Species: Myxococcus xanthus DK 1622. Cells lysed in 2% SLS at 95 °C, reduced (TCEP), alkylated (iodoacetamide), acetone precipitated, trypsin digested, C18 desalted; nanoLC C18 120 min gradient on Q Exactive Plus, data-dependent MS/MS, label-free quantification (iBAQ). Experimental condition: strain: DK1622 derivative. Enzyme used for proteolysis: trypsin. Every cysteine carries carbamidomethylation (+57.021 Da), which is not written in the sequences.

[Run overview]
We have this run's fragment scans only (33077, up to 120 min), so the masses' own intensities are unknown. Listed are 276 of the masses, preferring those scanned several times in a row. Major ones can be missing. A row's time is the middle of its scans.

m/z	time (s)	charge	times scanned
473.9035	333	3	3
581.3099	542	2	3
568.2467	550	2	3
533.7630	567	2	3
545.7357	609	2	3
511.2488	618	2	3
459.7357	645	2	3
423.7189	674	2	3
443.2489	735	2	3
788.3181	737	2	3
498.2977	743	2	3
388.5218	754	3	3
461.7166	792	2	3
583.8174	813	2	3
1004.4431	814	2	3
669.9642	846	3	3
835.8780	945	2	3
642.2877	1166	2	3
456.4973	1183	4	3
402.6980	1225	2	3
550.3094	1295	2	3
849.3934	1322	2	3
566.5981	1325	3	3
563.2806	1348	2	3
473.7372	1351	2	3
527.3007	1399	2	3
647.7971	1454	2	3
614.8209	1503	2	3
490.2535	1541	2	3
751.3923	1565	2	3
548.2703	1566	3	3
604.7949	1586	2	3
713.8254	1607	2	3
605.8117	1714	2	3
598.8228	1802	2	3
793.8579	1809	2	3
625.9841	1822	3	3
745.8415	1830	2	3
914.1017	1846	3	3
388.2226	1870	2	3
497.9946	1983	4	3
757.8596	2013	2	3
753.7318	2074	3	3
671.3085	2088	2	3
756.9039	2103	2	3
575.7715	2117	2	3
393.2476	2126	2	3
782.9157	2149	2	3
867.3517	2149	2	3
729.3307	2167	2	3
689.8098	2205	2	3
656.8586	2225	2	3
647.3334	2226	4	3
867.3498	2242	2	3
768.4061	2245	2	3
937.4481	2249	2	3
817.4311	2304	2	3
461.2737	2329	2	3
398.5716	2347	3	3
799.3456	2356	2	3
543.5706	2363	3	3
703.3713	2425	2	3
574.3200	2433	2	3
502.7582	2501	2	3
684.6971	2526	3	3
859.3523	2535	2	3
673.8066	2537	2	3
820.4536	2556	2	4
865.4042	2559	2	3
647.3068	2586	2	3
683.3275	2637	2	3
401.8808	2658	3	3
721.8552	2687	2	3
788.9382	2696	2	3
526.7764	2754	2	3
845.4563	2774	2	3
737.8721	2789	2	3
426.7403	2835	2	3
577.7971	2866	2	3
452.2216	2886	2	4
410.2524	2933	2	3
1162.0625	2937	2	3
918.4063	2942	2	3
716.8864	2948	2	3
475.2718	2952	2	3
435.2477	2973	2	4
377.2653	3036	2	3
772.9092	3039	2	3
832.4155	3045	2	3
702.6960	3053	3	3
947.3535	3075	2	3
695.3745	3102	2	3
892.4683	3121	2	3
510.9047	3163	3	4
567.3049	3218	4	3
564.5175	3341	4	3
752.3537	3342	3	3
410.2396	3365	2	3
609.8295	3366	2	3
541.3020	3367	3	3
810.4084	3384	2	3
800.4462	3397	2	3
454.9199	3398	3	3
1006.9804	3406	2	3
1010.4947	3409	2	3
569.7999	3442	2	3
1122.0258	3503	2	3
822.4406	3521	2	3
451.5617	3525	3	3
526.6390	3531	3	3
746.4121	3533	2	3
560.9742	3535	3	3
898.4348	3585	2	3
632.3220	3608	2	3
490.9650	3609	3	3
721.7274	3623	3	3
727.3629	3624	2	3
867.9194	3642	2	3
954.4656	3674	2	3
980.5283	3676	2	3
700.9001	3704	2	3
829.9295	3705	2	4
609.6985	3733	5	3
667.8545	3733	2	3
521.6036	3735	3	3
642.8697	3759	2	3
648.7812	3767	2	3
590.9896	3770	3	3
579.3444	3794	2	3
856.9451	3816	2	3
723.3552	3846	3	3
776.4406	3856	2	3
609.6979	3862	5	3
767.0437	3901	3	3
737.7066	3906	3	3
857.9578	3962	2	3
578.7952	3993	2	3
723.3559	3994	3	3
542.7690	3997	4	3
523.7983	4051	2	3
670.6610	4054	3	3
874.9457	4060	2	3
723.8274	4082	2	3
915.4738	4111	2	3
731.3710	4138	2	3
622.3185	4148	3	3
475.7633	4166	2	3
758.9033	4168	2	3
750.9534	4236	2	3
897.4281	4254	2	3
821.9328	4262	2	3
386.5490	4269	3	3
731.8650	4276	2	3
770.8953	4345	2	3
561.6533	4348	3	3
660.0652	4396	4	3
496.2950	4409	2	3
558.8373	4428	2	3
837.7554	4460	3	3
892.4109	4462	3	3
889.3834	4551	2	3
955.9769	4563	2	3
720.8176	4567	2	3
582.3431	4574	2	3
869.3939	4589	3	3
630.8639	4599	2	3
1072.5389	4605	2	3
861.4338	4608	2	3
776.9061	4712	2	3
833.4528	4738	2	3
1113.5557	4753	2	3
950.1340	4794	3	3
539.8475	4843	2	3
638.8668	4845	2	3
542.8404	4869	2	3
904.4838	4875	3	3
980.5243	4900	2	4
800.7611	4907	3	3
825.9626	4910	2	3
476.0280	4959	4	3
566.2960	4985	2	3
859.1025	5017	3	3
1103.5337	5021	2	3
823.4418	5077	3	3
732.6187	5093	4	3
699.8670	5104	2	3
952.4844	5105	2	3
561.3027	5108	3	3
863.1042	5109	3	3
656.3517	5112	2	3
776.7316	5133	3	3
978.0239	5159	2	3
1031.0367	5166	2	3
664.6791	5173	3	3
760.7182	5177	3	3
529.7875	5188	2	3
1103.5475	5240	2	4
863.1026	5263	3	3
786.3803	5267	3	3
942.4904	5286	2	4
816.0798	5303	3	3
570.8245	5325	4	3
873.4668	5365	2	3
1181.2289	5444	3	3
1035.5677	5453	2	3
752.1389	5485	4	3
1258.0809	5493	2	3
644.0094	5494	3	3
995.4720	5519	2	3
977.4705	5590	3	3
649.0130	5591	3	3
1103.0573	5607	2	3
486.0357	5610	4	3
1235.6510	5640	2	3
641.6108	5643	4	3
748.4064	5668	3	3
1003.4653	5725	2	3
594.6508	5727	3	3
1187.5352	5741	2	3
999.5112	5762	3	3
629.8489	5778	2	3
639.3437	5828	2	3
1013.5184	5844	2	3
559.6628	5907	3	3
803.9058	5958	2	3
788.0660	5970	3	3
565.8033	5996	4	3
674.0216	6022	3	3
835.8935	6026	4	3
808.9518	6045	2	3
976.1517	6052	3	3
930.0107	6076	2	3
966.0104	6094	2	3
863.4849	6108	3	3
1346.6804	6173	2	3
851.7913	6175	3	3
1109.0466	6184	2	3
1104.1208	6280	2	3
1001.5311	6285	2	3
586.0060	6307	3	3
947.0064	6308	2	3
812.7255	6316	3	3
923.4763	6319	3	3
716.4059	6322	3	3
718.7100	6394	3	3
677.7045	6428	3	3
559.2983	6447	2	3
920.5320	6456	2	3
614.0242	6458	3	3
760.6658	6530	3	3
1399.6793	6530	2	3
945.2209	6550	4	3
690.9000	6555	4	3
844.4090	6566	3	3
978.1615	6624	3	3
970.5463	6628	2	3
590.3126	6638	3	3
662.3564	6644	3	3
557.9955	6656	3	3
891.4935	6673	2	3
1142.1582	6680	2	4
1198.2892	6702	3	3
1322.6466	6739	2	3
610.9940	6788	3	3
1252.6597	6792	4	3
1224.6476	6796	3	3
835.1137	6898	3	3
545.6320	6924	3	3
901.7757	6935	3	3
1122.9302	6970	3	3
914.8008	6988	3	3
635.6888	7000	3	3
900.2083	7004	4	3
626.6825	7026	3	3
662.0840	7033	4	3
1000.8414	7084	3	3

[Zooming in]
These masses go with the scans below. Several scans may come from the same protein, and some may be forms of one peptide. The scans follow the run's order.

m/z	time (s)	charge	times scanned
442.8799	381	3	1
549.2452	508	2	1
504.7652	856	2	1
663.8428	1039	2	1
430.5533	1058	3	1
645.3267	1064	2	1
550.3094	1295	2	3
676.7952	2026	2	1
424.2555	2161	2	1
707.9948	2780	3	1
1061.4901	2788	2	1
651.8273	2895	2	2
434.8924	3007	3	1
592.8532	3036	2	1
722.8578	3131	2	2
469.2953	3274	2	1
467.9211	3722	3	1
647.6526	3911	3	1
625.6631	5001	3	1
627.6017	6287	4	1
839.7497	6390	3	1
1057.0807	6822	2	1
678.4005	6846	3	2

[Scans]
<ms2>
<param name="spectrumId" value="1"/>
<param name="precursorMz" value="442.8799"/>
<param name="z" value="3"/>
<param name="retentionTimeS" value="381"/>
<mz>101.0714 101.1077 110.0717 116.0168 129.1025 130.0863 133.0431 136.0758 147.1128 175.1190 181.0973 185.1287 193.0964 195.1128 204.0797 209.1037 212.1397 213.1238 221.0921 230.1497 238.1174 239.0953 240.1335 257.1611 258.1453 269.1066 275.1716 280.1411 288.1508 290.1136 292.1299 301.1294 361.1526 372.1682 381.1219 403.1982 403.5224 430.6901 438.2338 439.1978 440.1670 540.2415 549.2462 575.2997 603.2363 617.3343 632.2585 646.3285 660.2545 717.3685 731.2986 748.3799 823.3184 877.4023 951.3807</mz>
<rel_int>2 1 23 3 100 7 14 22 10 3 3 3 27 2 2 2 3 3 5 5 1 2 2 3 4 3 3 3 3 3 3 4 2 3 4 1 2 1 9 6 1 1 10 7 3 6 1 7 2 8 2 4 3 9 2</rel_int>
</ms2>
Proposed peptide: TKGYCAAHYQK
How sure: 99%
From: Vegetative protein (vegA, P07935)
Peaks accounted for: 147.1128: y1 | 275.1716: y2 | 438.2338: y3 | 575.2997: y4 | 288.1508: y4(2+) | 646.3285: y5 | 717.3685: y6 | 877.4023: y7 | 439.1978: y7(2+) | 549.2462: y9(2+) | 230.1497: b2 | 129.1025: y1-18 | 130.0863: y1-17 | 257.1611: y2-18 | 258.1453: y2-17 | 430.6901: y7-17(2+) | 212.1397: b2-18 | 213.1238: b2-17 | 280.1411: int(AAH) | 372.1682: int(AHY) | 381.1219: int(GYC) | 101.0714: imm Q | 101.1077: imm K | 110.0717: imm H | 133.0431: imm C(cam) | 136.0758: imm Y

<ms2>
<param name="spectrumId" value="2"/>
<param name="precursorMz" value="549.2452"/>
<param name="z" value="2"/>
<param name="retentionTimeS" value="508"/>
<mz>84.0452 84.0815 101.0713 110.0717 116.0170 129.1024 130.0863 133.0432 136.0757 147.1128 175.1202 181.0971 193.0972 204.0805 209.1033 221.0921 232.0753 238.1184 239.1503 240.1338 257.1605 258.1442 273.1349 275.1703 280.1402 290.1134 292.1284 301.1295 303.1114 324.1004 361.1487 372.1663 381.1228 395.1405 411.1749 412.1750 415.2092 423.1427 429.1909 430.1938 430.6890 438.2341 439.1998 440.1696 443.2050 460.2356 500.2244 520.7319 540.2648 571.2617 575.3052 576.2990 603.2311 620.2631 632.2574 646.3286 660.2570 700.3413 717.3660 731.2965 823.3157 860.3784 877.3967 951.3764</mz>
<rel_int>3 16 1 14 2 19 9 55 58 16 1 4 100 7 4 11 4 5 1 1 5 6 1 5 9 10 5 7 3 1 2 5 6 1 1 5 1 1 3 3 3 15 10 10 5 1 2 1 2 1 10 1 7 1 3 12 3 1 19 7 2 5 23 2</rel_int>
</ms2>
Against scan 1, this peptide measures about 229.14 Da lighter. Recurring here: scan 1's y1, y2, y3, y5, y6, y7 and y7(2+).
Proposed peptide: GYCAAHYQK
How sure: 99%
From: Vegetative protein (vegA, P07935)
Peaks accounted for: 147.1128: y1 | 275.1703: y2 | 438.2341: y3 | 646.3286: y5 | 717.3660: y6 | 877.3967: y7 | 439.1998: y7(2+) | 520.7319: y8(2+) | 221.0921: b2 | 381.1228: b3 | 660.2570: b6 | 823.3157: b7 | 951.3764: b8 | 129.1024: y1-18 | 130.0863: y1-17 | 257.1605: y2-18 | 258.1442: y2-17 | 700.3413: y6-17 | 860.3784: y7-17 | 430.6890: y7-17(2+) | 193.0972: a2 | 632.2574: a6 | 204.0805: int(CA-28) | 209.1033: int(AH) | 232.0753: int(CA) | 273.1349: int(HY-28) | 280.1402: int(AAH) | 292.1284: int(YQ) | 301.1295: int(HY) | 303.1114: int(CAA) | 324.1004: int(YC) | 372.1663: int(AHY) | 395.1405: int(YCA) | 440.1696: int(CAAH) | 443.2050: int(AAHY) | 500.2244: int(AHYQ) | 84.0452: imm Q-17 | 84.0815: imm K-17 | 101.0713: imm Q | 110.0717: imm H | 133.0432: imm C(cam) | 136.0757: imm Y

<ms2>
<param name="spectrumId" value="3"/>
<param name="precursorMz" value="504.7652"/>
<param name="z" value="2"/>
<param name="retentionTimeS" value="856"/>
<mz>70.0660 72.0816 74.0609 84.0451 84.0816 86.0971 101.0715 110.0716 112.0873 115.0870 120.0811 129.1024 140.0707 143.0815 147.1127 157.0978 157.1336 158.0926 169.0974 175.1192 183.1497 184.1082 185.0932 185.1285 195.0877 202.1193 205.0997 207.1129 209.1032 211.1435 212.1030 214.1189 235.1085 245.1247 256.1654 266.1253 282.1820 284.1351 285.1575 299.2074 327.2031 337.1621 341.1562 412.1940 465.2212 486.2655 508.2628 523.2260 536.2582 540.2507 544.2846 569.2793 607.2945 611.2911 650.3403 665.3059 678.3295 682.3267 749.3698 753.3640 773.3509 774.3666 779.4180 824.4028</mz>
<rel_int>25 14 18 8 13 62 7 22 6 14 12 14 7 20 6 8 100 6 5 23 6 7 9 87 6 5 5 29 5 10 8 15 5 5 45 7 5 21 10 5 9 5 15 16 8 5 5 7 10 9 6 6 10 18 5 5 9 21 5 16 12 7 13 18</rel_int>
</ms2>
Proposed peptide: ALAAAAQAGHAG
How sure: 99%
From: Vegetative protein (vegA, P07935)
Peaks accounted for: 284.1351: y3 | 341.1562: y4 | 412.1940: y5 | 540.2507: y6 | 611.2911: y7 | 682.3267: y8 | 753.3640: y9 | 824.4028: y10 | 185.1285: b2 | 256.1654: b3 | 327.2031: b4 | 266.1253: y3-18 | 523.2260: y6-17 | 665.3059: y8-17 | 157.1336: a2 | 299.2074: a4 | 115.0870: int(AA-28) | 143.0815: int(AA) | 195.0877: int(GH) | 209.1032: int(HA) | 214.1189: int(AAA) | 285.1575: int(AAAA) | 337.1621: int(AGHA) | 84.0451: imm Q-17 | 86.0971: imm L/I | 101.0715: imm Q | 110.0716: imm H

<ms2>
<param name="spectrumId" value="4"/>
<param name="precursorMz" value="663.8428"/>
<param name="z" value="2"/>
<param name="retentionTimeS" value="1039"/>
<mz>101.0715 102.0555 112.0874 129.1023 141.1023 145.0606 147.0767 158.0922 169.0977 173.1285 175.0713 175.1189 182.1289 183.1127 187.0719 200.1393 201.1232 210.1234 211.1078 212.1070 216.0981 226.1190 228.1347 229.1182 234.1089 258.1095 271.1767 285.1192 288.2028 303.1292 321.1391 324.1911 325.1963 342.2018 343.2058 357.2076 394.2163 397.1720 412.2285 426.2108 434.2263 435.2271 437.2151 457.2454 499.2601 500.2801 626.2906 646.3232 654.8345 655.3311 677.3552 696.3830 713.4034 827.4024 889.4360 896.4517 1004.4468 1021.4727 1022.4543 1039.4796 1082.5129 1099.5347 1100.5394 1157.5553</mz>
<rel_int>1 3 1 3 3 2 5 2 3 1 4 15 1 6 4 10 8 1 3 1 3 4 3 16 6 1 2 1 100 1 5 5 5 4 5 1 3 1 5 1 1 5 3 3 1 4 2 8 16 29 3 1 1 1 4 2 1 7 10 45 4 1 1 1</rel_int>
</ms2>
Proposed peptide: QVGEAEGRPDLR
How sure: 99%
From: Sporulation initiation inhibitor protein (MXAN_5815, Q1D071)
Peaks accounted for: 175.1189: y1 | 288.2028: y2 | 500.2801: y4 | 713.4034: y6 | 357.2076: y6(2+) | 457.2454: y8(2+) | 1099.5347: y10 | 228.1347: b2 | 827.4024: b8 | 1039.4796: b10 | 158.0922: y1-17 | 271.1767: y2-17 | 696.3830: y6-17 | 896.4517: y8-17 | 1082.5129: y10-17 | 210.1234: b2-18 | 211.1078: b2-17 | 397.1720: b4-17 | 1021.4727: b10-18 | 1022.4543: b10-17 | 101.0715: a1 | 200.1393: a2 | 654.8345: parent-18(2+) | 655.3311: parent-17(2+) | 187.0719: int(GE) | 201.1232: int(DL-28) | 229.1182: int(DL) | 258.1095: int(GEA) | 426.2108: int(GRPD) | 102.0555: imm E | 112.0874: imm R-17 | 1100.5394: y10+i

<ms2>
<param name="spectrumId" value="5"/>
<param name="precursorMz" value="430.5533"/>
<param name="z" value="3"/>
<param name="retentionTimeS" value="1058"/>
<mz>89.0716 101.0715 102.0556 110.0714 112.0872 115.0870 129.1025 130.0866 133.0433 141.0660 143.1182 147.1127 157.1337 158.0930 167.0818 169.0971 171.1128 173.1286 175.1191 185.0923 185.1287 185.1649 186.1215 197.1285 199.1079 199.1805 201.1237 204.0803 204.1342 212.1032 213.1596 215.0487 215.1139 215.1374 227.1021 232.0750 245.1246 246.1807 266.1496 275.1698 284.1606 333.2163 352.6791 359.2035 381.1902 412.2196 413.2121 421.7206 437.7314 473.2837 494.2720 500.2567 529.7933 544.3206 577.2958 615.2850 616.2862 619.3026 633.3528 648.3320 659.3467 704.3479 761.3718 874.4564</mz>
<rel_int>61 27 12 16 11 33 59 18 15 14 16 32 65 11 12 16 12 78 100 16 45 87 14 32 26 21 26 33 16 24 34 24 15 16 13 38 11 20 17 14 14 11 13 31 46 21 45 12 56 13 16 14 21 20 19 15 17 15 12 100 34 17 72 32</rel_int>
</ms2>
Proposed peptide: ACAIIGCGKPSR
How sure: 99%
From: Vegetative protein (vegA, P07935)
Peaks accounted for: 175.1191: y1 | 359.2035: y3 | 544.3206: y5 | 704.3479: y6 | 352.6791: y6(2+) | 761.3718: y7 | 381.1902: y7(2+) | 874.4564: y8 | 437.7314: y8(2+) | 494.2720: y9(2+) | 529.7933: y10(2+) | 232.0750: b2 | 158.0930: y1-17 | 245.1246: y2-17 | 204.0803: a2 | 112.0872: imm R-17 | 133.0433: imm C(cam)

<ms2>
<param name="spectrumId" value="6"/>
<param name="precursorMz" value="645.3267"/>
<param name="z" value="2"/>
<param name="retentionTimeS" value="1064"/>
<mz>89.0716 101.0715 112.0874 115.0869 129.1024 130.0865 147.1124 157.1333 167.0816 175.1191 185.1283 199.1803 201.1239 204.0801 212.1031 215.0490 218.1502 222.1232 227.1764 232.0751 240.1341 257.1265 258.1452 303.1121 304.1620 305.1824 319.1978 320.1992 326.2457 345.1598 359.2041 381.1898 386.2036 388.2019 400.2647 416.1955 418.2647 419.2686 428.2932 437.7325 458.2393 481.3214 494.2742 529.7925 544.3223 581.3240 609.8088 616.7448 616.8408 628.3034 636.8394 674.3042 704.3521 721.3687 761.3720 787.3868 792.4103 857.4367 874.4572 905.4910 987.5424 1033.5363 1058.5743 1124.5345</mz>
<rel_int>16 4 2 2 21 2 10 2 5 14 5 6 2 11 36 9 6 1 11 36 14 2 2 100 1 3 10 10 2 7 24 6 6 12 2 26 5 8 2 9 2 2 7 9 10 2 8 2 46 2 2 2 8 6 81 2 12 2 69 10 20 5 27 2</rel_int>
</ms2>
Same neutral mass as scan 5, at another charge and at about the same time. The peaks in common include scan 5's y5, y6, y7, y7(2+), y8, y8(2+), y9(2+) and y10(2+).
Proposed peptide: ACAIIGCGKPSR
How sure: 99%
From: Vegetative protein (vegA, P07935)
Peaks accounted for: 175.1191: y1 | 359.2041: y3 | 544.3223: y5 | 704.3521: y6 | 761.3720: y7 | 381.1898: y7(2+) | 874.4572: y8 | 437.7325: y8(2+) | 987.5424: y9 | 494.2742: y9(2+) | 1058.5743: y10 | 529.7925: y10(2+) | 609.8088: y11(2+) | 232.0751: b2 | 303.1121: b3 | 416.1955: b4 | 857.4367: y8-17 | 204.0801: a2 | 388.2019: a4 | 157.1333: int(AI-28) | 185.1283: int(AI) | 199.1803: int(II-28) | 227.1764: int(II) | 345.1598: int(CAI) | 112.0874: imm R-17

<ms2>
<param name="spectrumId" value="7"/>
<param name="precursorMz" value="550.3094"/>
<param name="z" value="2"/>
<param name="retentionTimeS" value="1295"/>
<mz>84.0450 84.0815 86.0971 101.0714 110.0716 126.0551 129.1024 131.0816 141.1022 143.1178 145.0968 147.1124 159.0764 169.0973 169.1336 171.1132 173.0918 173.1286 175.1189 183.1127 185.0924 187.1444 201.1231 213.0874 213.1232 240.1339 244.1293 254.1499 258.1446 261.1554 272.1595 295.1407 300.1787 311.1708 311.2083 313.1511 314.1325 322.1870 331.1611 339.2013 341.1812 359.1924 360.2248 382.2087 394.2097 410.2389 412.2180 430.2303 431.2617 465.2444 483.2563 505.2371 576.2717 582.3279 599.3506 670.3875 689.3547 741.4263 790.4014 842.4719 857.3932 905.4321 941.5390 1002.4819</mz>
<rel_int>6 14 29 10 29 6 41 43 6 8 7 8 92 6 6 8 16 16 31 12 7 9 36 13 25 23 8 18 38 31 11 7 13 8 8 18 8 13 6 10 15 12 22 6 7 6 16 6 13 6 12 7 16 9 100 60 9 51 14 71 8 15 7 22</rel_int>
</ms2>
Proposed peptide: SAVTAAPAAVGGK
How sure: 99%
From: Vegetative protein (vegA, P07935)
Peaks accounted for: 147.1124: y1 | 261.1554: y3 | 360.2248: y4 | 431.2617: y5 | 599.3506: y7 | 300.1787: y7(2+) | 670.3875: y8 | 741.4263: y9 | 842.4719: y10 | 941.5390: y11 | 159.0764: b2 | 258.1446: b3 | 359.1924: b4 | 430.2303: b5 | 129.1024: y1-18 | 244.1293: y3-17 | 582.3279: y7-17 | 240.1339: b3-18 | 341.1812: b4-18 | 412.2180: b5-18 | 483.2563: b6-18 | 131.0816: a2 | 141.1022: int(AP-28) | 143.1178: int(AV-28) | 145.0968: int(TA-28) | 169.0973: int(AP) | 171.1132: int(AV) | 173.0918: int(TA) | 173.1286: int(VT-28) | 183.1127: int(VT-18) | 201.1231: int(VT) | 254.1499: int(AVT-18) | 272.1595: int(AVT) | 311.1708: int(AAPA) | 339.2013: int(PAAV) | 84.0815: imm K-17

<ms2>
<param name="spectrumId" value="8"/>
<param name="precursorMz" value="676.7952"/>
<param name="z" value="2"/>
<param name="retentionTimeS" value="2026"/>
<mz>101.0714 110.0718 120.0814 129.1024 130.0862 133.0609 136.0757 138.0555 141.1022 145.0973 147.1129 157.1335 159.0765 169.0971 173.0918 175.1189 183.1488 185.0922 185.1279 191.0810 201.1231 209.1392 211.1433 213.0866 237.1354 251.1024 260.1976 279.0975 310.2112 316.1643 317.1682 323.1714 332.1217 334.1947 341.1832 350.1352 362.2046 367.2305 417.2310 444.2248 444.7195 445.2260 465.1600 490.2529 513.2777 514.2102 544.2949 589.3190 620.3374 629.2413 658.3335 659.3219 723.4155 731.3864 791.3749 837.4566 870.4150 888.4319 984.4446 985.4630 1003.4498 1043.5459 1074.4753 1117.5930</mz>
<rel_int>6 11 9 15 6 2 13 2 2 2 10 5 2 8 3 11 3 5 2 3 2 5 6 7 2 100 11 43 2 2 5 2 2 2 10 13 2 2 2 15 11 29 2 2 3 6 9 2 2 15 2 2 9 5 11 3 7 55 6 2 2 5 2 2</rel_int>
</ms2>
Proposed peptide: DYADPDSVDDIK
How sure: 99%
From: Vegetative protein (vegA, P07935)
Peaks accounted for: 147.1129: y1 | 260.1976: y2 | 490.2529: y4 | 589.3190: y5 | 791.3749: y7 | 888.4319: y8 | 444.7195: y8(2+) | 1003.4498: y9 | 279.0975: b2 | 350.1352: b3 | 465.1600: b4 | 129.1024: y1-18 | 130.0862: y1-17 | 658.3335: y6-18 | 659.3219: y6-17 | 870.4150: y8-18 | 332.1217: b3-18 | 251.1024: a2 | 185.0922: int(DP-28) | 213.0866: int(DP) | 629.2413: int(PDSVDD) | 136.0757: imm Y

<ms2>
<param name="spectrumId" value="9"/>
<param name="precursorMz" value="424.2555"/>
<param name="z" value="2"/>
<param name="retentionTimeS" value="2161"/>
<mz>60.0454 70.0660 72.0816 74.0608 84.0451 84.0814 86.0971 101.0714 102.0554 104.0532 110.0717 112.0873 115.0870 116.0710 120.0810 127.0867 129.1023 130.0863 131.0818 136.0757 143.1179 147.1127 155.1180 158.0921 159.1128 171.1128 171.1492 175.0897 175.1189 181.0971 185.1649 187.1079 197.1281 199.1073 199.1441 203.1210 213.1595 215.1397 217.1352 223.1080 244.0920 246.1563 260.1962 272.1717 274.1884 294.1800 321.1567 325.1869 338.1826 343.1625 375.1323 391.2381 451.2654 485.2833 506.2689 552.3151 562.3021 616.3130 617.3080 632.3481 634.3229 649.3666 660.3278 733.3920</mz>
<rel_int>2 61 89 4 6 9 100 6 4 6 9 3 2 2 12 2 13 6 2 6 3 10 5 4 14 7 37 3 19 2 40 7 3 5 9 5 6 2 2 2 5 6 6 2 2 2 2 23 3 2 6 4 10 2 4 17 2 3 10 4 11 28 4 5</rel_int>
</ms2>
Proposed peptide: VVPTLYR
How sure: 99%
From: Sporulation initiation inhibitor protein (MXAN_5815, Q1D071)
Peaks accounted for: 175.1189: y1 | 338.1826: y2 | 451.2654: y3 | 552.3151: y4 | 649.3666: y5 | 325.1869: y5(2+) | 199.1441: b2 | 158.0921: y1-17 | 321.1567: y2-17 | 171.1492: a2 | 171.1128: int(PT-28) | 181.0971: int(PT-18) | 197.1281: int(VP) | 199.1073: int(PT) | 215.1397: int(TL) | 70.0660: imm P | 72.0816: imm V | 74.0608: imm T | 86.0971: imm L/I | 112.0873: imm R-17 | 136.0757: imm Y

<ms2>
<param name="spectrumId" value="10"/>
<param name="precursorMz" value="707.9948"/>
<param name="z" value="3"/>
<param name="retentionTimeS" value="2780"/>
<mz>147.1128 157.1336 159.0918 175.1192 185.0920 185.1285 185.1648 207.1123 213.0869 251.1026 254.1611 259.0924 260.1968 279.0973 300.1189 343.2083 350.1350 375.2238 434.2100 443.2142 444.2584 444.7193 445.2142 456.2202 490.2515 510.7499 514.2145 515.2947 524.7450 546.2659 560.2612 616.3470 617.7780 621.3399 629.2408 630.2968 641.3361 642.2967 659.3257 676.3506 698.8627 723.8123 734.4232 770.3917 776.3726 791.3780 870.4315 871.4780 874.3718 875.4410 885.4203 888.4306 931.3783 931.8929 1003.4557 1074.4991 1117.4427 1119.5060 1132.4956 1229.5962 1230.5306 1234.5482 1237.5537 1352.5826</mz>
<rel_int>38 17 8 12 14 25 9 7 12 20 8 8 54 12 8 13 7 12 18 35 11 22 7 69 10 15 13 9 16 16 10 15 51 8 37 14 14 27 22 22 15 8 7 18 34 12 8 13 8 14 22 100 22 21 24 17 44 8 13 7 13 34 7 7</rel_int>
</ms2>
Relative to scan 8, the neutral mass is about 769.39 Da heavier. The peaks in common include that scan's y1, y2, y4, y7, y8, y8(2+) and y9. Moved by the same mass: that scan's b4 to 1234.5482 (b10 here).
Proposed peptide: RPSDWKDYADPDSVDDIK
How sure: 99%
From: Vegetative protein (vegA, P07935)
Peaks accounted for: 147.1128: y1 | 260.1968: y2 | 375.2238: y3 | 490.2515: y4 | 676.3506: y6 | 791.3780: y7 | 888.4306: y8 | 444.7193: y8(2+) | 1003.4557: y9 | 1074.4991: y10 | 1237.5537: y11 | 1352.5826: y12 | 254.1611: b2 | 456.2202: b4 | 642.2967: b5 | 770.3917: b6 | 885.4203: b7 | 443.2142: b7(2+) | 524.7450: b8(2+) | 560.2612: b9(2+) | 1234.5482: b10 | 617.7780: b10(2+) | 723.8123: b12(2+) | 931.8929: b16(2+) | 659.3257: y6-17 | 434.2100: b7-18(2+) | 185.0920: int(PS) | 213.0869: int(DP) | 251.1026: int(DY-28) | 279.0973: int(DY) | 300.1189: int(PSD) | 350.1350: int(DYA) | 514.2145: int(PDSVD) | 629.2408: int(PDSVDD) | 159.0918: imm W

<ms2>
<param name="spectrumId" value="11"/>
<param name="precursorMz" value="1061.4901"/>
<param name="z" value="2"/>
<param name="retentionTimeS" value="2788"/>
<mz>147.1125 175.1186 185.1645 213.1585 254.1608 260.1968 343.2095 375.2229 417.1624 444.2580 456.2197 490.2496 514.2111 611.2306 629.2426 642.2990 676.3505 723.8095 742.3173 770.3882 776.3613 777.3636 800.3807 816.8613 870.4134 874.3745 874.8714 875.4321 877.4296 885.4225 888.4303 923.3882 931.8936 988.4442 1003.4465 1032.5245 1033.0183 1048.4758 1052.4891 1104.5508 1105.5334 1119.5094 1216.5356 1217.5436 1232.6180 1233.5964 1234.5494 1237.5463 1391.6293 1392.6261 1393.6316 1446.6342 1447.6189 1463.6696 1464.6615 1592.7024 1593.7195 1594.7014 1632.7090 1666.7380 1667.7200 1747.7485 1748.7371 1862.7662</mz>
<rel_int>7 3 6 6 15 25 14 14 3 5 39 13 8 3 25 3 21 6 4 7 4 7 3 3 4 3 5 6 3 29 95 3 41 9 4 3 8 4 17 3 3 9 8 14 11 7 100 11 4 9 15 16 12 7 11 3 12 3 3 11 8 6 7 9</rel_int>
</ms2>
Same neutral mass as scan 10, at another charge and at about the same time. The peaks in common include that scan's y1, y2, y3, y4, y6, y8, y9 and y11.
Proposed peptide: RPSDWKDYADPDSVDDIK
How sure: 99%
From: Vegetative protein (vegA, P07935)
Peaks accounted for: 147.1125: y1 | 260.1968: y2 | 375.2229: y3 | 490.2496: y4 | 676.3505: y6 | 888.4303: y8 | 1003.4465: y9 | 1237.5463: y11 | 1666.7380: y14 | 254.1608: b2 | 456.2197: b4 | 642.2990: b5 | 770.3882: b6 | 885.4225: b7 | 1048.4758: b8 | 1119.5094: b9 | 1234.5494: b10 | 1446.6342: b12 | 723.8095: b12(2+) | 1632.7090: b14 | 816.8613: b14(2+) | 1747.7485: b15 | 874.3745: b15(2+) | 1862.7662: b16 | 931.8936: b16(2+) | 988.4442: b17(2+) | 870.4134: y8-18 | 1463.6696: y13-17 | 1216.5356: b10-18 | 1217.5436: b10-17 | 923.3882: b16-17(2+) | 1052.4891: parent-18(2+) | 417.1624: int(DSVD) | 514.2111: int(PDSVD) | 629.2426: int(PDSVDD) | 874.8714: b15(2+)+i | 1464.6615: y13-17+i | 1748.7371: b15+i
Probable co-eluting peptide: IVSTQEACGADIVCTATPAR (2+, m/z 1060.51): 175.1186: y1 | 213.1585: b2 | 343.2095: y3 | 444.2580: y4 | 875.4321: y8 | 1391.6293: y13

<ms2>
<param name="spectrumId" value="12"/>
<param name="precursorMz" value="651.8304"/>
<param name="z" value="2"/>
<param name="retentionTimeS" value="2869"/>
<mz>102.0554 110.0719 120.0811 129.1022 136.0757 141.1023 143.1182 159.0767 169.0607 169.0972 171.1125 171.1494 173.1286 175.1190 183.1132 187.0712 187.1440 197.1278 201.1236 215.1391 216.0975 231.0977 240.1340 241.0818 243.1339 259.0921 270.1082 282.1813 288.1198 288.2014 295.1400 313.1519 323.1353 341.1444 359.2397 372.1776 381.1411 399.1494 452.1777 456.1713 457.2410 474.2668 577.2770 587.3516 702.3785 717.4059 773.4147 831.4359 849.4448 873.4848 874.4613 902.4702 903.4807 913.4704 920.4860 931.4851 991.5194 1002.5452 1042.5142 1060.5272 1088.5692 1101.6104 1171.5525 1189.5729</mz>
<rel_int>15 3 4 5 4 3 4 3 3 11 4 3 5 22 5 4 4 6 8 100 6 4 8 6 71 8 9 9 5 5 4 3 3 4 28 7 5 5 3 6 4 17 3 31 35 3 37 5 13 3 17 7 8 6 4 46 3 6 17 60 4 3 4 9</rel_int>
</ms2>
Proposed peptide: LEEGTADLDALR
How sure: 99%
From: Vegetative protein (vegA, P07935)
Peaks accounted for: 175.1190: y1 | 288.2014: y2 | 359.2397: y3 | 474.2668: y4 | 587.3516: y5 | 702.3785: y6 | 773.4147: y7 | 874.4613: y8 | 931.4851: y9 | 1060.5272: y10 | 1189.5729: y11 | 243.1339: b2 | 372.1776: b3 | 457.2410: y4-17 | 913.4704: y9-18 | 1042.5142: y10-18 | 1171.5525: y11-18 | 215.1391: a2 | 159.0767: int(GT) | 169.0607: int(EG-18) | 187.0712: int(EG) | 231.0977: int(EE-28) | 241.0818: int(EE-18) | 259.0921: int(EE) | 270.1082: int(EGT-18) | 288.1198: int(EGT) | 102.0554: imm E

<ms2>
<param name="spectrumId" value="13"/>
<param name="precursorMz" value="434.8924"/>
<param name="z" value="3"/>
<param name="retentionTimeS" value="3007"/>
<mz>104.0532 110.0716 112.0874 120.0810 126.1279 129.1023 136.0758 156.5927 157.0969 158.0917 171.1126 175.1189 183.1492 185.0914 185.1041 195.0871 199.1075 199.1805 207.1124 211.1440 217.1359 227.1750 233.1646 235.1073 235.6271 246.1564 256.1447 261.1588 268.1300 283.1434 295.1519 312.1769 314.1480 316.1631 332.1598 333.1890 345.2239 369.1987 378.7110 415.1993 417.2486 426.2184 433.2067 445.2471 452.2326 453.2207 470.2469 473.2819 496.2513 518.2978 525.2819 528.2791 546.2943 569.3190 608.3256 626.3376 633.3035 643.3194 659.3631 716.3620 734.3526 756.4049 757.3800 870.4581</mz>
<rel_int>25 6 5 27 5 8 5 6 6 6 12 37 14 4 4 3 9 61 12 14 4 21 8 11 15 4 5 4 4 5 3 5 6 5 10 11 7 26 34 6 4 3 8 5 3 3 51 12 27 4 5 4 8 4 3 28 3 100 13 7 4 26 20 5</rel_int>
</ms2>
Proposed peptide: TPSFIMGVTGHR
How sure: 99%
From: Protein FrzA (frzA, P43498)
Peaks accounted for: 175.1189: y1 | 312.1769: y2 | 156.5927: y2(2+) | 369.1987: y3 | 185.1041: y3(2+) | 470.2469: y4 | 235.6271: y4(2+) | 569.3190: y5 | 626.3376: y6 | 757.3800: y7 | 870.4581: y8 | 199.1075: b2 | 433.2067: b4 | 546.2943: b5 | 734.3526: b7 | 158.0917: y1-17 | 295.1519: y2-17 | 452.2326: y4-18 | 453.2207: y4-17 | 608.3256: y6-18 | 268.1300: b3-18 | 415.1993: b4-18 | 528.2791: b5-18 | 171.1126: a2 | 518.2978: a5 | 129.1023: int(GV-28) | 157.0969: int(GV) | 185.0914: int(PS) | 195.0871: int(GH) | 207.1124: int(SF-28) | 233.1646: int(FI-28) | 235.1073: int(SF) | 261.1588: int(FI) | 314.1480: int(PSF-18) | 332.1598: int(PSF) | 445.2471: int(PSFI) | 633.3035: int(PSFIMG) | 104.0532: imm M | 110.0716: imm H | 112.0874: imm R-17 | 120.0810: imm F
Probable co-eluting peptide: ILFYTGR (2+, m/z 435.25): 227.1750: b2 | 333.1890: y3 | 496.2513: y4 | 643.3194: y5 | 756.4049: y6

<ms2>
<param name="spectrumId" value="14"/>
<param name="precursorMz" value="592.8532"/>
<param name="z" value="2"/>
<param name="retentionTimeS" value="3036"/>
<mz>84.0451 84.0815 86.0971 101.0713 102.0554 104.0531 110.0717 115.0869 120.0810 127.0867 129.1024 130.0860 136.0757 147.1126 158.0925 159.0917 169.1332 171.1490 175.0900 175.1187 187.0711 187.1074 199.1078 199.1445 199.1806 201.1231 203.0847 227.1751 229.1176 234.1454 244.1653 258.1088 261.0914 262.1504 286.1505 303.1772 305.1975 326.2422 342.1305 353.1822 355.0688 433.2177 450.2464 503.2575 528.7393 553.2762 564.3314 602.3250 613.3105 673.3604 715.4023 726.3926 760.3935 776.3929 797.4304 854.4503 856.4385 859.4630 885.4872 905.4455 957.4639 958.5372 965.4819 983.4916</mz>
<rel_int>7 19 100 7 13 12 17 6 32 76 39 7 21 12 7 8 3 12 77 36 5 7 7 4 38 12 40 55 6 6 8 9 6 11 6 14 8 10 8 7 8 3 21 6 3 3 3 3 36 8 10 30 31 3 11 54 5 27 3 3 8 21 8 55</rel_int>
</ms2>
Proposed peptide: ILVVSAVAEQR
How sure: 99%
From: Protein-glutamate methylesterase/protein-glutamine glutaminase 3 (cheB3, Q1CZL0)
Peaks accounted for: 175.1187: y1 | 303.1772: y2 | 503.2575: y4 | 602.3250: y5 | 673.3604: y6 | 760.3935: y7 | 859.4630: y8 | 958.5372: y9 | 227.1751: b2 | 326.2422: b3 | 158.0925: y1-17 | 286.1505: y2-17 | 199.1806: a2 | 84.0451: imm E-18 | 86.0971: imm L/I | 101.0713: imm Q | 102.0554: imm E

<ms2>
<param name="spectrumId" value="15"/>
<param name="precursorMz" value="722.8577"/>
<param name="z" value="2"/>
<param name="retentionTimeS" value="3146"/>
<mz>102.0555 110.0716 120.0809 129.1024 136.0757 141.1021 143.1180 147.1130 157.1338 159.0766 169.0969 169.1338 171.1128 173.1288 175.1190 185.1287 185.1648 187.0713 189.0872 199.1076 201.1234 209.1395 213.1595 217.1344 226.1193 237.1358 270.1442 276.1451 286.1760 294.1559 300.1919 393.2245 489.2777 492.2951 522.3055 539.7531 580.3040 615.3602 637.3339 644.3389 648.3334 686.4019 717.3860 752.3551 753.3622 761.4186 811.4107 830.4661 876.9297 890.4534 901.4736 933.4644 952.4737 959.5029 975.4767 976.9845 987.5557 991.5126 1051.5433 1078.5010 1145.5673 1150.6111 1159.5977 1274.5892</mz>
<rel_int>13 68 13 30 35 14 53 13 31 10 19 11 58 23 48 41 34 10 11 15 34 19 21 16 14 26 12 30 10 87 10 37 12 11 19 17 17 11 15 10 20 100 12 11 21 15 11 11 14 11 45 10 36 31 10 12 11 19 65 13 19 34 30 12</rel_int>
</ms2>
Proposed peptide: AVEGEGTDPGMLLR
How sure: 90%
From: Polyhydroxyalkanoic acid system protein (MXAN_4137, Q1D4W1)
Peaks accounted for: 175.1190: y1 | 686.4019: y6 | 959.5029: y9 | 1145.5673: y11 | 1274.5892: y12 | 171.1128: b2 | 143.1180: a2 | 102.0555: imm E

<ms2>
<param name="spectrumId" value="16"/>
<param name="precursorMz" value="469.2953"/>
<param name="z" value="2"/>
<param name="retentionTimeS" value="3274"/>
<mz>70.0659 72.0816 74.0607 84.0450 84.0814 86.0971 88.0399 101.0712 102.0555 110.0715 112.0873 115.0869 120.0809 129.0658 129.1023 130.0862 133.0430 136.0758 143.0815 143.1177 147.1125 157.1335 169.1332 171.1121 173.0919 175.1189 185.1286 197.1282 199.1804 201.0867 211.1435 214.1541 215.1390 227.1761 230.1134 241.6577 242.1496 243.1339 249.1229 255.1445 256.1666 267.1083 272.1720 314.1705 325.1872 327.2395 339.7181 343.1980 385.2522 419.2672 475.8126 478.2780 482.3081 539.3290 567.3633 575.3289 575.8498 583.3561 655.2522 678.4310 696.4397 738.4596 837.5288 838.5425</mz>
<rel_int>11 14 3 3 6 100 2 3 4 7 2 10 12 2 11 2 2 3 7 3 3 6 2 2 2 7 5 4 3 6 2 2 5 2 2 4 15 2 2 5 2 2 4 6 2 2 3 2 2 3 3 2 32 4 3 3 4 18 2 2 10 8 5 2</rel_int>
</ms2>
Proposed peptide: AGLLTPLPR
How sure: 99%
From: Protein FrzA (frzA, P43498)
Peaks accounted for: 175.1189: y1 | 272.1720: y2 | 385.2522: y3 | 482.3081: y4 | 241.6577: y4(2+) | 583.3561: y5 | 696.4397: y6 | 129.0658: b2 | 242.1496: b3 | 255.1445: y2-17 | 678.4310: y6-18 | 339.7181: y6-18(2+) | 101.0712: a2 | 214.1541: a3 | 143.1177: int(GL-28) | 171.1121: int(GL) | 197.1282: int(LT-18) | 199.1804: int(LL-28) | 211.1435: int(PL) | 215.1390: int(LT) | 227.1761: int(LL) | 70.0659: imm P | 74.0607: imm T | 86.0971: imm L/I | 112.0873: imm R-17

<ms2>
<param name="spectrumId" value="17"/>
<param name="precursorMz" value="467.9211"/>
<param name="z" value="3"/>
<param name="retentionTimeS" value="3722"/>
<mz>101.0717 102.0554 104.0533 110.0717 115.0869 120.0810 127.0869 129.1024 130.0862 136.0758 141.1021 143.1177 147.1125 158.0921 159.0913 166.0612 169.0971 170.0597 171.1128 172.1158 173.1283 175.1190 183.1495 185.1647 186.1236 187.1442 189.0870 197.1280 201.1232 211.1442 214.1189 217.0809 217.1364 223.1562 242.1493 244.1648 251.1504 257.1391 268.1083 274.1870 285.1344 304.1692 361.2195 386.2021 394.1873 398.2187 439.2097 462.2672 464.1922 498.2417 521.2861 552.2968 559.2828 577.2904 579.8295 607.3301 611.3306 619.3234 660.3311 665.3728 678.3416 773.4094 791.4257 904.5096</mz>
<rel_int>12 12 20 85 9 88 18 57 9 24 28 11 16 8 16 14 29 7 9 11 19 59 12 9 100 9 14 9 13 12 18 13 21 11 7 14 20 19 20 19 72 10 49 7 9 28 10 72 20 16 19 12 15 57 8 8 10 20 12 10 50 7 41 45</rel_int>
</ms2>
Proposed peptide: NVFHLLTDTSVR
How sure: 99%
From: Sporulation initiation inhibitor protein (MXAN_5815, Q1D071)
Peaks accounted for: 175.1190: y1 | 274.1870: y2 | 361.2195: y3 | 462.2672: y4 | 577.2904: y5 | 678.3416: y6 | 791.4257: y7 | 904.5096: y8 | 521.2861: y9(2+) | 214.1189: b2 | 498.2417: b4 | 611.3306: b5 | 158.0921: y1-17 | 559.2828: y5-18 | 660.3311: y6-18 | 773.4094: y7-18 | 186.1236: a2 | 189.0870: int(TS) | 217.0809: int(TD) | 223.1562: int(HL-28) | 251.1504: int(HL) | 257.1391: int(FH-28) | 285.1344: int(FH) | 398.2187: int(FHL) | 110.0717: imm H | 120.0810: imm F

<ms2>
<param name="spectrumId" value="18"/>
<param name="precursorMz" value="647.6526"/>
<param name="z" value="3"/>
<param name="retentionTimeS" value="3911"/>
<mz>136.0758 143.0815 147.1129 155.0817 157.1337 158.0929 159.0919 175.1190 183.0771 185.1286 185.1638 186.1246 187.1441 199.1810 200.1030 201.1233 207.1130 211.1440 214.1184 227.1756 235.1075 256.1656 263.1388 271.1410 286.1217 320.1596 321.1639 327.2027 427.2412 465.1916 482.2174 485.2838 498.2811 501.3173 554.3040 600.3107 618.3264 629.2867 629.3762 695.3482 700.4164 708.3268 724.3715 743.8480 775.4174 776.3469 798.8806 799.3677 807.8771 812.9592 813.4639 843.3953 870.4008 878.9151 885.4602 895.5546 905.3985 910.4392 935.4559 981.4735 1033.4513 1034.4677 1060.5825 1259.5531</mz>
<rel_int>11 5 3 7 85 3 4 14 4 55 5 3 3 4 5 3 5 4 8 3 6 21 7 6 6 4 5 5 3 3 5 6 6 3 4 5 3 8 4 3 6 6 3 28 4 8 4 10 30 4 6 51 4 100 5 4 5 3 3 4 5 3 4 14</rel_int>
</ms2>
Proposed peptide: ALAAQARPEQEFFCFR
How sure: 99%
From: Protein FrzA (frzA, P43498)
Peaks accounted for: 175.1190: y1 | 482.2174: y3 | 629.2867: y4 | 905.3985: y6 | 1033.4513: y7 | 1259.5531: y9 | 708.3268: y10(2+) | 743.8480: y11(2+) | 807.8771: y12(2+) | 843.3953: y13(2+) | 878.9151: y14(2+) | 935.4559: y15(2+) | 185.1286: b2 | 256.1656: b3 | 327.2027: b4 | 158.0929: y1-17 | 465.1916: y3-17 | 799.3677: y12-17(2+) | 870.4008: y14-17(2+) | 157.1337: a2 | 143.0815: int(AA) | 200.1030: int(AQ) | 271.1410: int(AAQ) | 427.2412: int(AQAR)

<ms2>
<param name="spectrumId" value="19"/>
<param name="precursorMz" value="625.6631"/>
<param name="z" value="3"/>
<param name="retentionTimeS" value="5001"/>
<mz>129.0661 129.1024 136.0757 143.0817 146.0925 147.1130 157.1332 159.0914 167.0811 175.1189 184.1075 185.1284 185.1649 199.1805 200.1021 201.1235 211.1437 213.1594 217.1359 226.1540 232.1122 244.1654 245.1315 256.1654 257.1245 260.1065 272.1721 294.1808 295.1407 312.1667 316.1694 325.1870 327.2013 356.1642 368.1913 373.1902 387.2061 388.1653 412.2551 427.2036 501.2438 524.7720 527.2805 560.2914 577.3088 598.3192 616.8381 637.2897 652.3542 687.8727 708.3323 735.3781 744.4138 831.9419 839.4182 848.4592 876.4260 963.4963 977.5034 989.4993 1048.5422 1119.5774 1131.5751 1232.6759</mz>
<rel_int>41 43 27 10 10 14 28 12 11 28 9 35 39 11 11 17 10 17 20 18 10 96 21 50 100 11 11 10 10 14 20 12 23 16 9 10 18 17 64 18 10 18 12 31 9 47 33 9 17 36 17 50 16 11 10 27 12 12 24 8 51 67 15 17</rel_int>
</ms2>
Proposed peptide: GAQMLAAIAAELHGEPAPK
How sure: 99%
From: Sporulation initiation inhibitor protein (MXAN_5815, Q1D071)
Peaks accounted for: 147.1130: y1 | 244.1654: y2 | 412.2551: y4 | 598.3192: y6 | 735.3781: y7 | 368.1913: y7(2+) | 848.4592: y8 | 977.5034: y9 | 1048.5422: y10 | 524.7720: y10(2+) | 1119.5774: y11 | 560.2914: y11(2+) | 616.8381: y12(2+) | 652.3542: y13(2+) | 687.8727: y14(2+) | 744.4138: y15(2+) | 129.0661: b2 | 257.1245: b3 | 388.1653: b4 | 501.2438: b5 | 129.1024: y1-18 | 226.1540: y2-18 | 143.0817: int(AA) | 157.1332: int(LA-28) | 185.1284: int(LA) | 200.1021: int(AQ) | 217.1359: int(ML-28) | 232.1122: int(QM-28) | 245.1315: int(ML) | 256.1654: int(LAA) | 260.1065: int(QM) | 316.1694: int(MLA) | 327.2013: int(AAIA) | 373.1902: int(QML) | 387.2061: int(MLAA)

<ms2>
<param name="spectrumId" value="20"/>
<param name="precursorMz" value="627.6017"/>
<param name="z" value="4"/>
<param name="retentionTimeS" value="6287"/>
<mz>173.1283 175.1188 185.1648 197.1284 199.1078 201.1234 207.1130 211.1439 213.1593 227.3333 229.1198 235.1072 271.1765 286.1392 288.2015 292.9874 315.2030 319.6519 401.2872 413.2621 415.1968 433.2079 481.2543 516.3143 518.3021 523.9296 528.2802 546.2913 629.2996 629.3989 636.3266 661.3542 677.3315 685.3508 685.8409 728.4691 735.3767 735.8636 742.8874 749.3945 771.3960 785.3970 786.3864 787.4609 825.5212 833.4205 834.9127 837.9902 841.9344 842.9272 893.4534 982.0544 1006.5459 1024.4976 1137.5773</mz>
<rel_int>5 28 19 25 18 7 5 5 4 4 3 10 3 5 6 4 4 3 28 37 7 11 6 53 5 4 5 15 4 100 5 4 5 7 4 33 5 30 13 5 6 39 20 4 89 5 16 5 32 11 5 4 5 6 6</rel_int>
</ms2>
Against scan 13, this peptide measures about 1204.72 Da heavier. Shared peaks include scan 13's b2, b4, b5 and y1. Moved by the same mass, divided by the ion's charge: that scan's y3(2+) to 787.4609 (y14(2+) here), y4(2+) to 837.9902 (y15(2+) here).
Proposed peptide: TPSFIMGVTGHRGEVLPVLDLLR
How sure: 99%
From: Protein FrzA (frzA, P43498)
Peaks accounted for: 175.1188: y1 | 288.2015: y2 | 401.2872: y3 | 516.3143: y4 | 629.3989: y5 | 315.2030: y5(2+) | 728.4691: y6 | 825.5212: y7 | 413.2621: y7(2+) | 787.4609: y14(2+) | 837.9902: y15(2+) | 199.1078: b2 | 286.1392: b3 | 433.2079: b4 | 546.2913: b5 | 677.3315: b6 | 833.4205: b8 | 735.8636: b14(2+) | 785.3970: b15(2+) | 523.9296: b15(3+) | 841.9344: b16(2+) | 271.1765: y2-17 | 415.1968: b4-18 | 528.2802: b5-18 | 173.1283: int(VT-28) | 185.1648: int(VL-28) | 197.1284: int(PV) | 201.1234: int(VT) | 207.1130: int(SF-28) | 211.1439: int(LP) | 213.1593: int(VL) | 229.1198: int(EV) | 235.1072: int(SF)

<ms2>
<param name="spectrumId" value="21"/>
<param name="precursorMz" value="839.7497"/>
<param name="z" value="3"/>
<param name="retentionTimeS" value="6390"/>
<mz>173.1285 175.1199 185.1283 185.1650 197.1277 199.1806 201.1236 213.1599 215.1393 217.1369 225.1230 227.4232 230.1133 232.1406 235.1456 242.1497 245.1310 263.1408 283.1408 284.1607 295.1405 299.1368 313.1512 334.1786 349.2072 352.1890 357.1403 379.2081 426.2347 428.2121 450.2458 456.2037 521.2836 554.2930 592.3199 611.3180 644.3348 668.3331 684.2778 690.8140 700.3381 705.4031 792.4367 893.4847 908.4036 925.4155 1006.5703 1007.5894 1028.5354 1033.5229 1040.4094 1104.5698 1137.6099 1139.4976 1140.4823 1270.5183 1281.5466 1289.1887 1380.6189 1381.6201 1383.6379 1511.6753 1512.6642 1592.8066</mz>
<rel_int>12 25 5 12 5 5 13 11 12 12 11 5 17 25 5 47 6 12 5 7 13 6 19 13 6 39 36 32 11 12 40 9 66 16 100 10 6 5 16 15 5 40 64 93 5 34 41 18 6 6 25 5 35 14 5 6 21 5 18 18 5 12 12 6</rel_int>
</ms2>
Proposed peptide: LQPSQGGPCPSGDVMLTSLAAAFGR
How sure: 99%
From: Protein-glutamate methylesterase/protein-glutamine glutaminase 3 (cheB3, Q1CZL0)
Peaks accounted for: 175.1199: y1 | 232.1406: y2 | 379.2081: y3 | 450.2458: y4 | 521.2836: y5 | 592.3199: y6 | 705.4031: y7 | 792.4367: y8 | 893.4847: y9 | 1006.5703: y10 | 1137.6099: y11 | 1592.8066: y16 | 242.1497: b2 | 426.2347: b4 | 554.2930: b5 | 611.3180: b6 | 668.3331: b7 | 925.4155: b9 | 1281.5466: b13 | 1380.6189: b14 | 1511.6753: b15 | 225.1230: b2-17 | 173.1285: int(SL-28) | 185.1283: int(LA) | 197.1277: int(LT-18) | 201.1236: int(SL) | 215.1393: int(LT) | 217.1369: int(ML-28) | 245.1310: int(ML) | 295.1405: int(QPS-18) | 313.1512: int(QPS) | 357.1403: int(PSGD) | 1381.6201: b14+i

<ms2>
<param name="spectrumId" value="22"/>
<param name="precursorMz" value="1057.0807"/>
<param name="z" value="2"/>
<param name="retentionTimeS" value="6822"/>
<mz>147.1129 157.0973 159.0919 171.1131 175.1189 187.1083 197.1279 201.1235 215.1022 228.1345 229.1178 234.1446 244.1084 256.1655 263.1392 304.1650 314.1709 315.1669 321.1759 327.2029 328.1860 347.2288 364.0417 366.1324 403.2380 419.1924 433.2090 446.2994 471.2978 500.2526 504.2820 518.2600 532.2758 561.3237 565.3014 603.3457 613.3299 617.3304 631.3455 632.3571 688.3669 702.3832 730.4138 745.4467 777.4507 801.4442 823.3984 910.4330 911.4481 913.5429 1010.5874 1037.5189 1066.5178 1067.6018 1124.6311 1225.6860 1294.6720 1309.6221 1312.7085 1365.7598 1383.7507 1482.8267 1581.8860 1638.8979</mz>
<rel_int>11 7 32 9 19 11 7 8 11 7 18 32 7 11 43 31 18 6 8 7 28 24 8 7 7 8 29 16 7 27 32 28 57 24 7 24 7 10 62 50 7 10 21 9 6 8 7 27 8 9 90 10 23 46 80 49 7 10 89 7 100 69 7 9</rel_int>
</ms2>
Proposed peptide: VDIFGVVASTGGPPALADVLSK
How sure: 99%
From: Protein-glutamate methylesterase/protein-glutamine glutaminase 3 (cheB3, Q1CZL0)
Peaks accounted for: 147.1129: y1 | 234.1446: y2 | 347.2288: y3 | 446.2994: y4 | 561.3237: y5 | 632.3571: y6 | 745.4467: y7 | 913.5429: y9 | 1010.5874: y10 | 1067.6018: y11 | 1124.6311: y12 | 1225.6860: y13 | 1312.7085: y14 | 1383.7507: y15 | 1482.8267: y16 | 1581.8860: y17 | 1638.8979: y18 | 215.1022: b2 | 328.1860: b3 | 532.2758: b5 | 631.3455: b6 | 730.4138: b7 | 801.4442: b8 | 613.3299: b6-18 | 187.1083: a2 | 504.2820: a5 | 603.3457: a6 | 157.0973: int(GV) | 171.1131: int(VA) | 201.1235: int(LS) | 229.1178: int(DI) | 256.1655: int(GVV) | 304.1650: int(FGV) | 327.2029: int(GVVA) | 433.2090: int(DIFG) | 565.3014: int(PPALAD)

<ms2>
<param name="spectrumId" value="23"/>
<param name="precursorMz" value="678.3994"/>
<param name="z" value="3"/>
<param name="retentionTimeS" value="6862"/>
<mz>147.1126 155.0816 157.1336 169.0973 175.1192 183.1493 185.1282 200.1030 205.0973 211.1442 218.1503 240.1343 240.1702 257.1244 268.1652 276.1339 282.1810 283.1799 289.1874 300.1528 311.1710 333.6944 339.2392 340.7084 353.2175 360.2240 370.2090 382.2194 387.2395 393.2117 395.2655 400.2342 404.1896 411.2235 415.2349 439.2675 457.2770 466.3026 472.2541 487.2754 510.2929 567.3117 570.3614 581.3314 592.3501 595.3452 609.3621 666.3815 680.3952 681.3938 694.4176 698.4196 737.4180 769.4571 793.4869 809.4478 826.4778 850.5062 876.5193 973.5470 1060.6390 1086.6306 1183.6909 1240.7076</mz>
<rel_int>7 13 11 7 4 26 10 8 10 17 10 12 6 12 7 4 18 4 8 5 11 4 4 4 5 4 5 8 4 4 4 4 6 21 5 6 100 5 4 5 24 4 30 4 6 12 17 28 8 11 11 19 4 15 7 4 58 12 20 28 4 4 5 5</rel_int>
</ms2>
Proposed peptide: LAPLAEVVGPLFGAQIPAAAK
How sure: 99%
From: Vegetative protein (vegA, P07935)
Peaks accounted for: 147.1126: y1 | 218.1503: y2 | 289.1874: y3 | 360.2240: y4 | 457.2770: y5 | 570.3614: y6 | 698.4196: y7 | 769.4571: y8 | 826.4778: y9 | 973.5470: y10 | 487.2754: y10(2+) | 1086.6306: y11 | 1183.6909: y12 | 592.3501: y12(2+) | 1240.7076: y13 | 185.1282: b2 | 282.1810: b3 | 395.2655: b4 | 466.3026: b5 | 595.3452: b6 | 694.4176: b7 | 793.4869: b8 | 850.5062: b9 | 1060.6390: b11 | 681.3938: y7-17 | 809.4478: y9-17 | 157.1336: a2 | 155.0816: int(GP) | 169.0973: int(AP) | 183.1493: int(PL-28) | 200.1030: int(AQ) | 205.0973: int(FG) | 211.1442: int(PL) | 240.1343: int(PAA) | 257.1244: int(GAQ) | 268.1652: int(GPL) | 276.1339: int(FGA) | 300.1528: int(AEV) | 311.1710: int(PAAA) | 353.2175: int(APLA) | 370.2090: int(GAQI) | 404.1896: int(FGAQ) | 411.2235: int(PLAE) | 415.2349: int(GPLF) | 510.2929: int(PLAEV) | 609.3621: int(PLAEVV)

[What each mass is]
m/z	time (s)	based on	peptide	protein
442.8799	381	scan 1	TKGYCAAHYQK	vegA
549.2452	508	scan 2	GYCAAHYQK	vegA
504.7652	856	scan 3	ALAAAAQAGHAG	vegA
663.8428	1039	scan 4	QVGEAEGRPDLR	Sporulation initiation inhibitor protein (Q1D071)
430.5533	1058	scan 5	ACAIIGCGKPSR	vegA
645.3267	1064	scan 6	ACAIIGCGKPSR	vegA
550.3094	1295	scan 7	SAVTAAPAAVGGK	vegA
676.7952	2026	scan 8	DYADPDSVDDIK	vegA
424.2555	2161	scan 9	VVPTLYR	Sporulation initiation inhibitor protein (Q1D071)
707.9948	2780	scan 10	RPSDWKDYADPDSVDDIK	vegA
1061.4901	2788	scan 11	RPSDWKDYADPDSVDDIK	vegA
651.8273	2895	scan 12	LEEGTADLDALR	vegA
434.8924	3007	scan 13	TPSFIMGVTGHR	frzA
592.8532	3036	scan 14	ILVVSAVAEQR	cheB3
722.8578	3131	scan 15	AVEGEGTDPGMLLR	Polyhydroxyalkanoic acid system protein (Q1D4W1)
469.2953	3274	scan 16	AGLLTPLPR	frzA
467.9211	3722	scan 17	NVFHLLTDTSVR	Sporulation initiation inhibitor protein (Q1D071)
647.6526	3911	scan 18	ALAAQARPEQEFFCFR	frzA
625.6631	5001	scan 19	GAQMLAAIAAELHGEPAPK	Sporulation initiation inhibitor protein (Q1D071)
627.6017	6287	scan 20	TPSFIMGVTGHRGEVLPVLDLLR	frzA
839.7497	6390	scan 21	LQPSQGGPCPSGDVMLTSLAAAFGR	cheB3
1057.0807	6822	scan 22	VDIFGVVASTGGPPALADVLSK	cheB3
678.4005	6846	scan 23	LAPLAEVVGPLFGAQIPAAAK	vegA

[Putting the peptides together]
- Scans 1, 2, 3, 5, 6, 7, 8, 10, 11, 12 and 23: 9 peptides of Vegetative protein (vegA, P07935). These scans cover residues 29-40, 46-66, 80-92, 108-130, 140-157 and 167-178 of its 178 residues.
- Scans 4, 9, 17 and 19: 4 peptides of Sporulation initiation inhibitor protein (MXAN_5815, Q1D071). These scans cover residues 66-77, 176-187, 191-197 and 247-265 of its 273 residues.
- Scans 13, 16, 18 and 20: 4 peptides of Protein FrzA (frzA, P43498). These scans cover residues 6-21 and 40-71 of its 160 residues.
- Scans 14, 21 and 22: 3 peptides of Protein-glutamate methylesterase/protein-glutamine glutaminase 3 (cheB3, Q1CZL0). These scans cover residues 82-92, 158-179 and 247-271 of its 355 residues.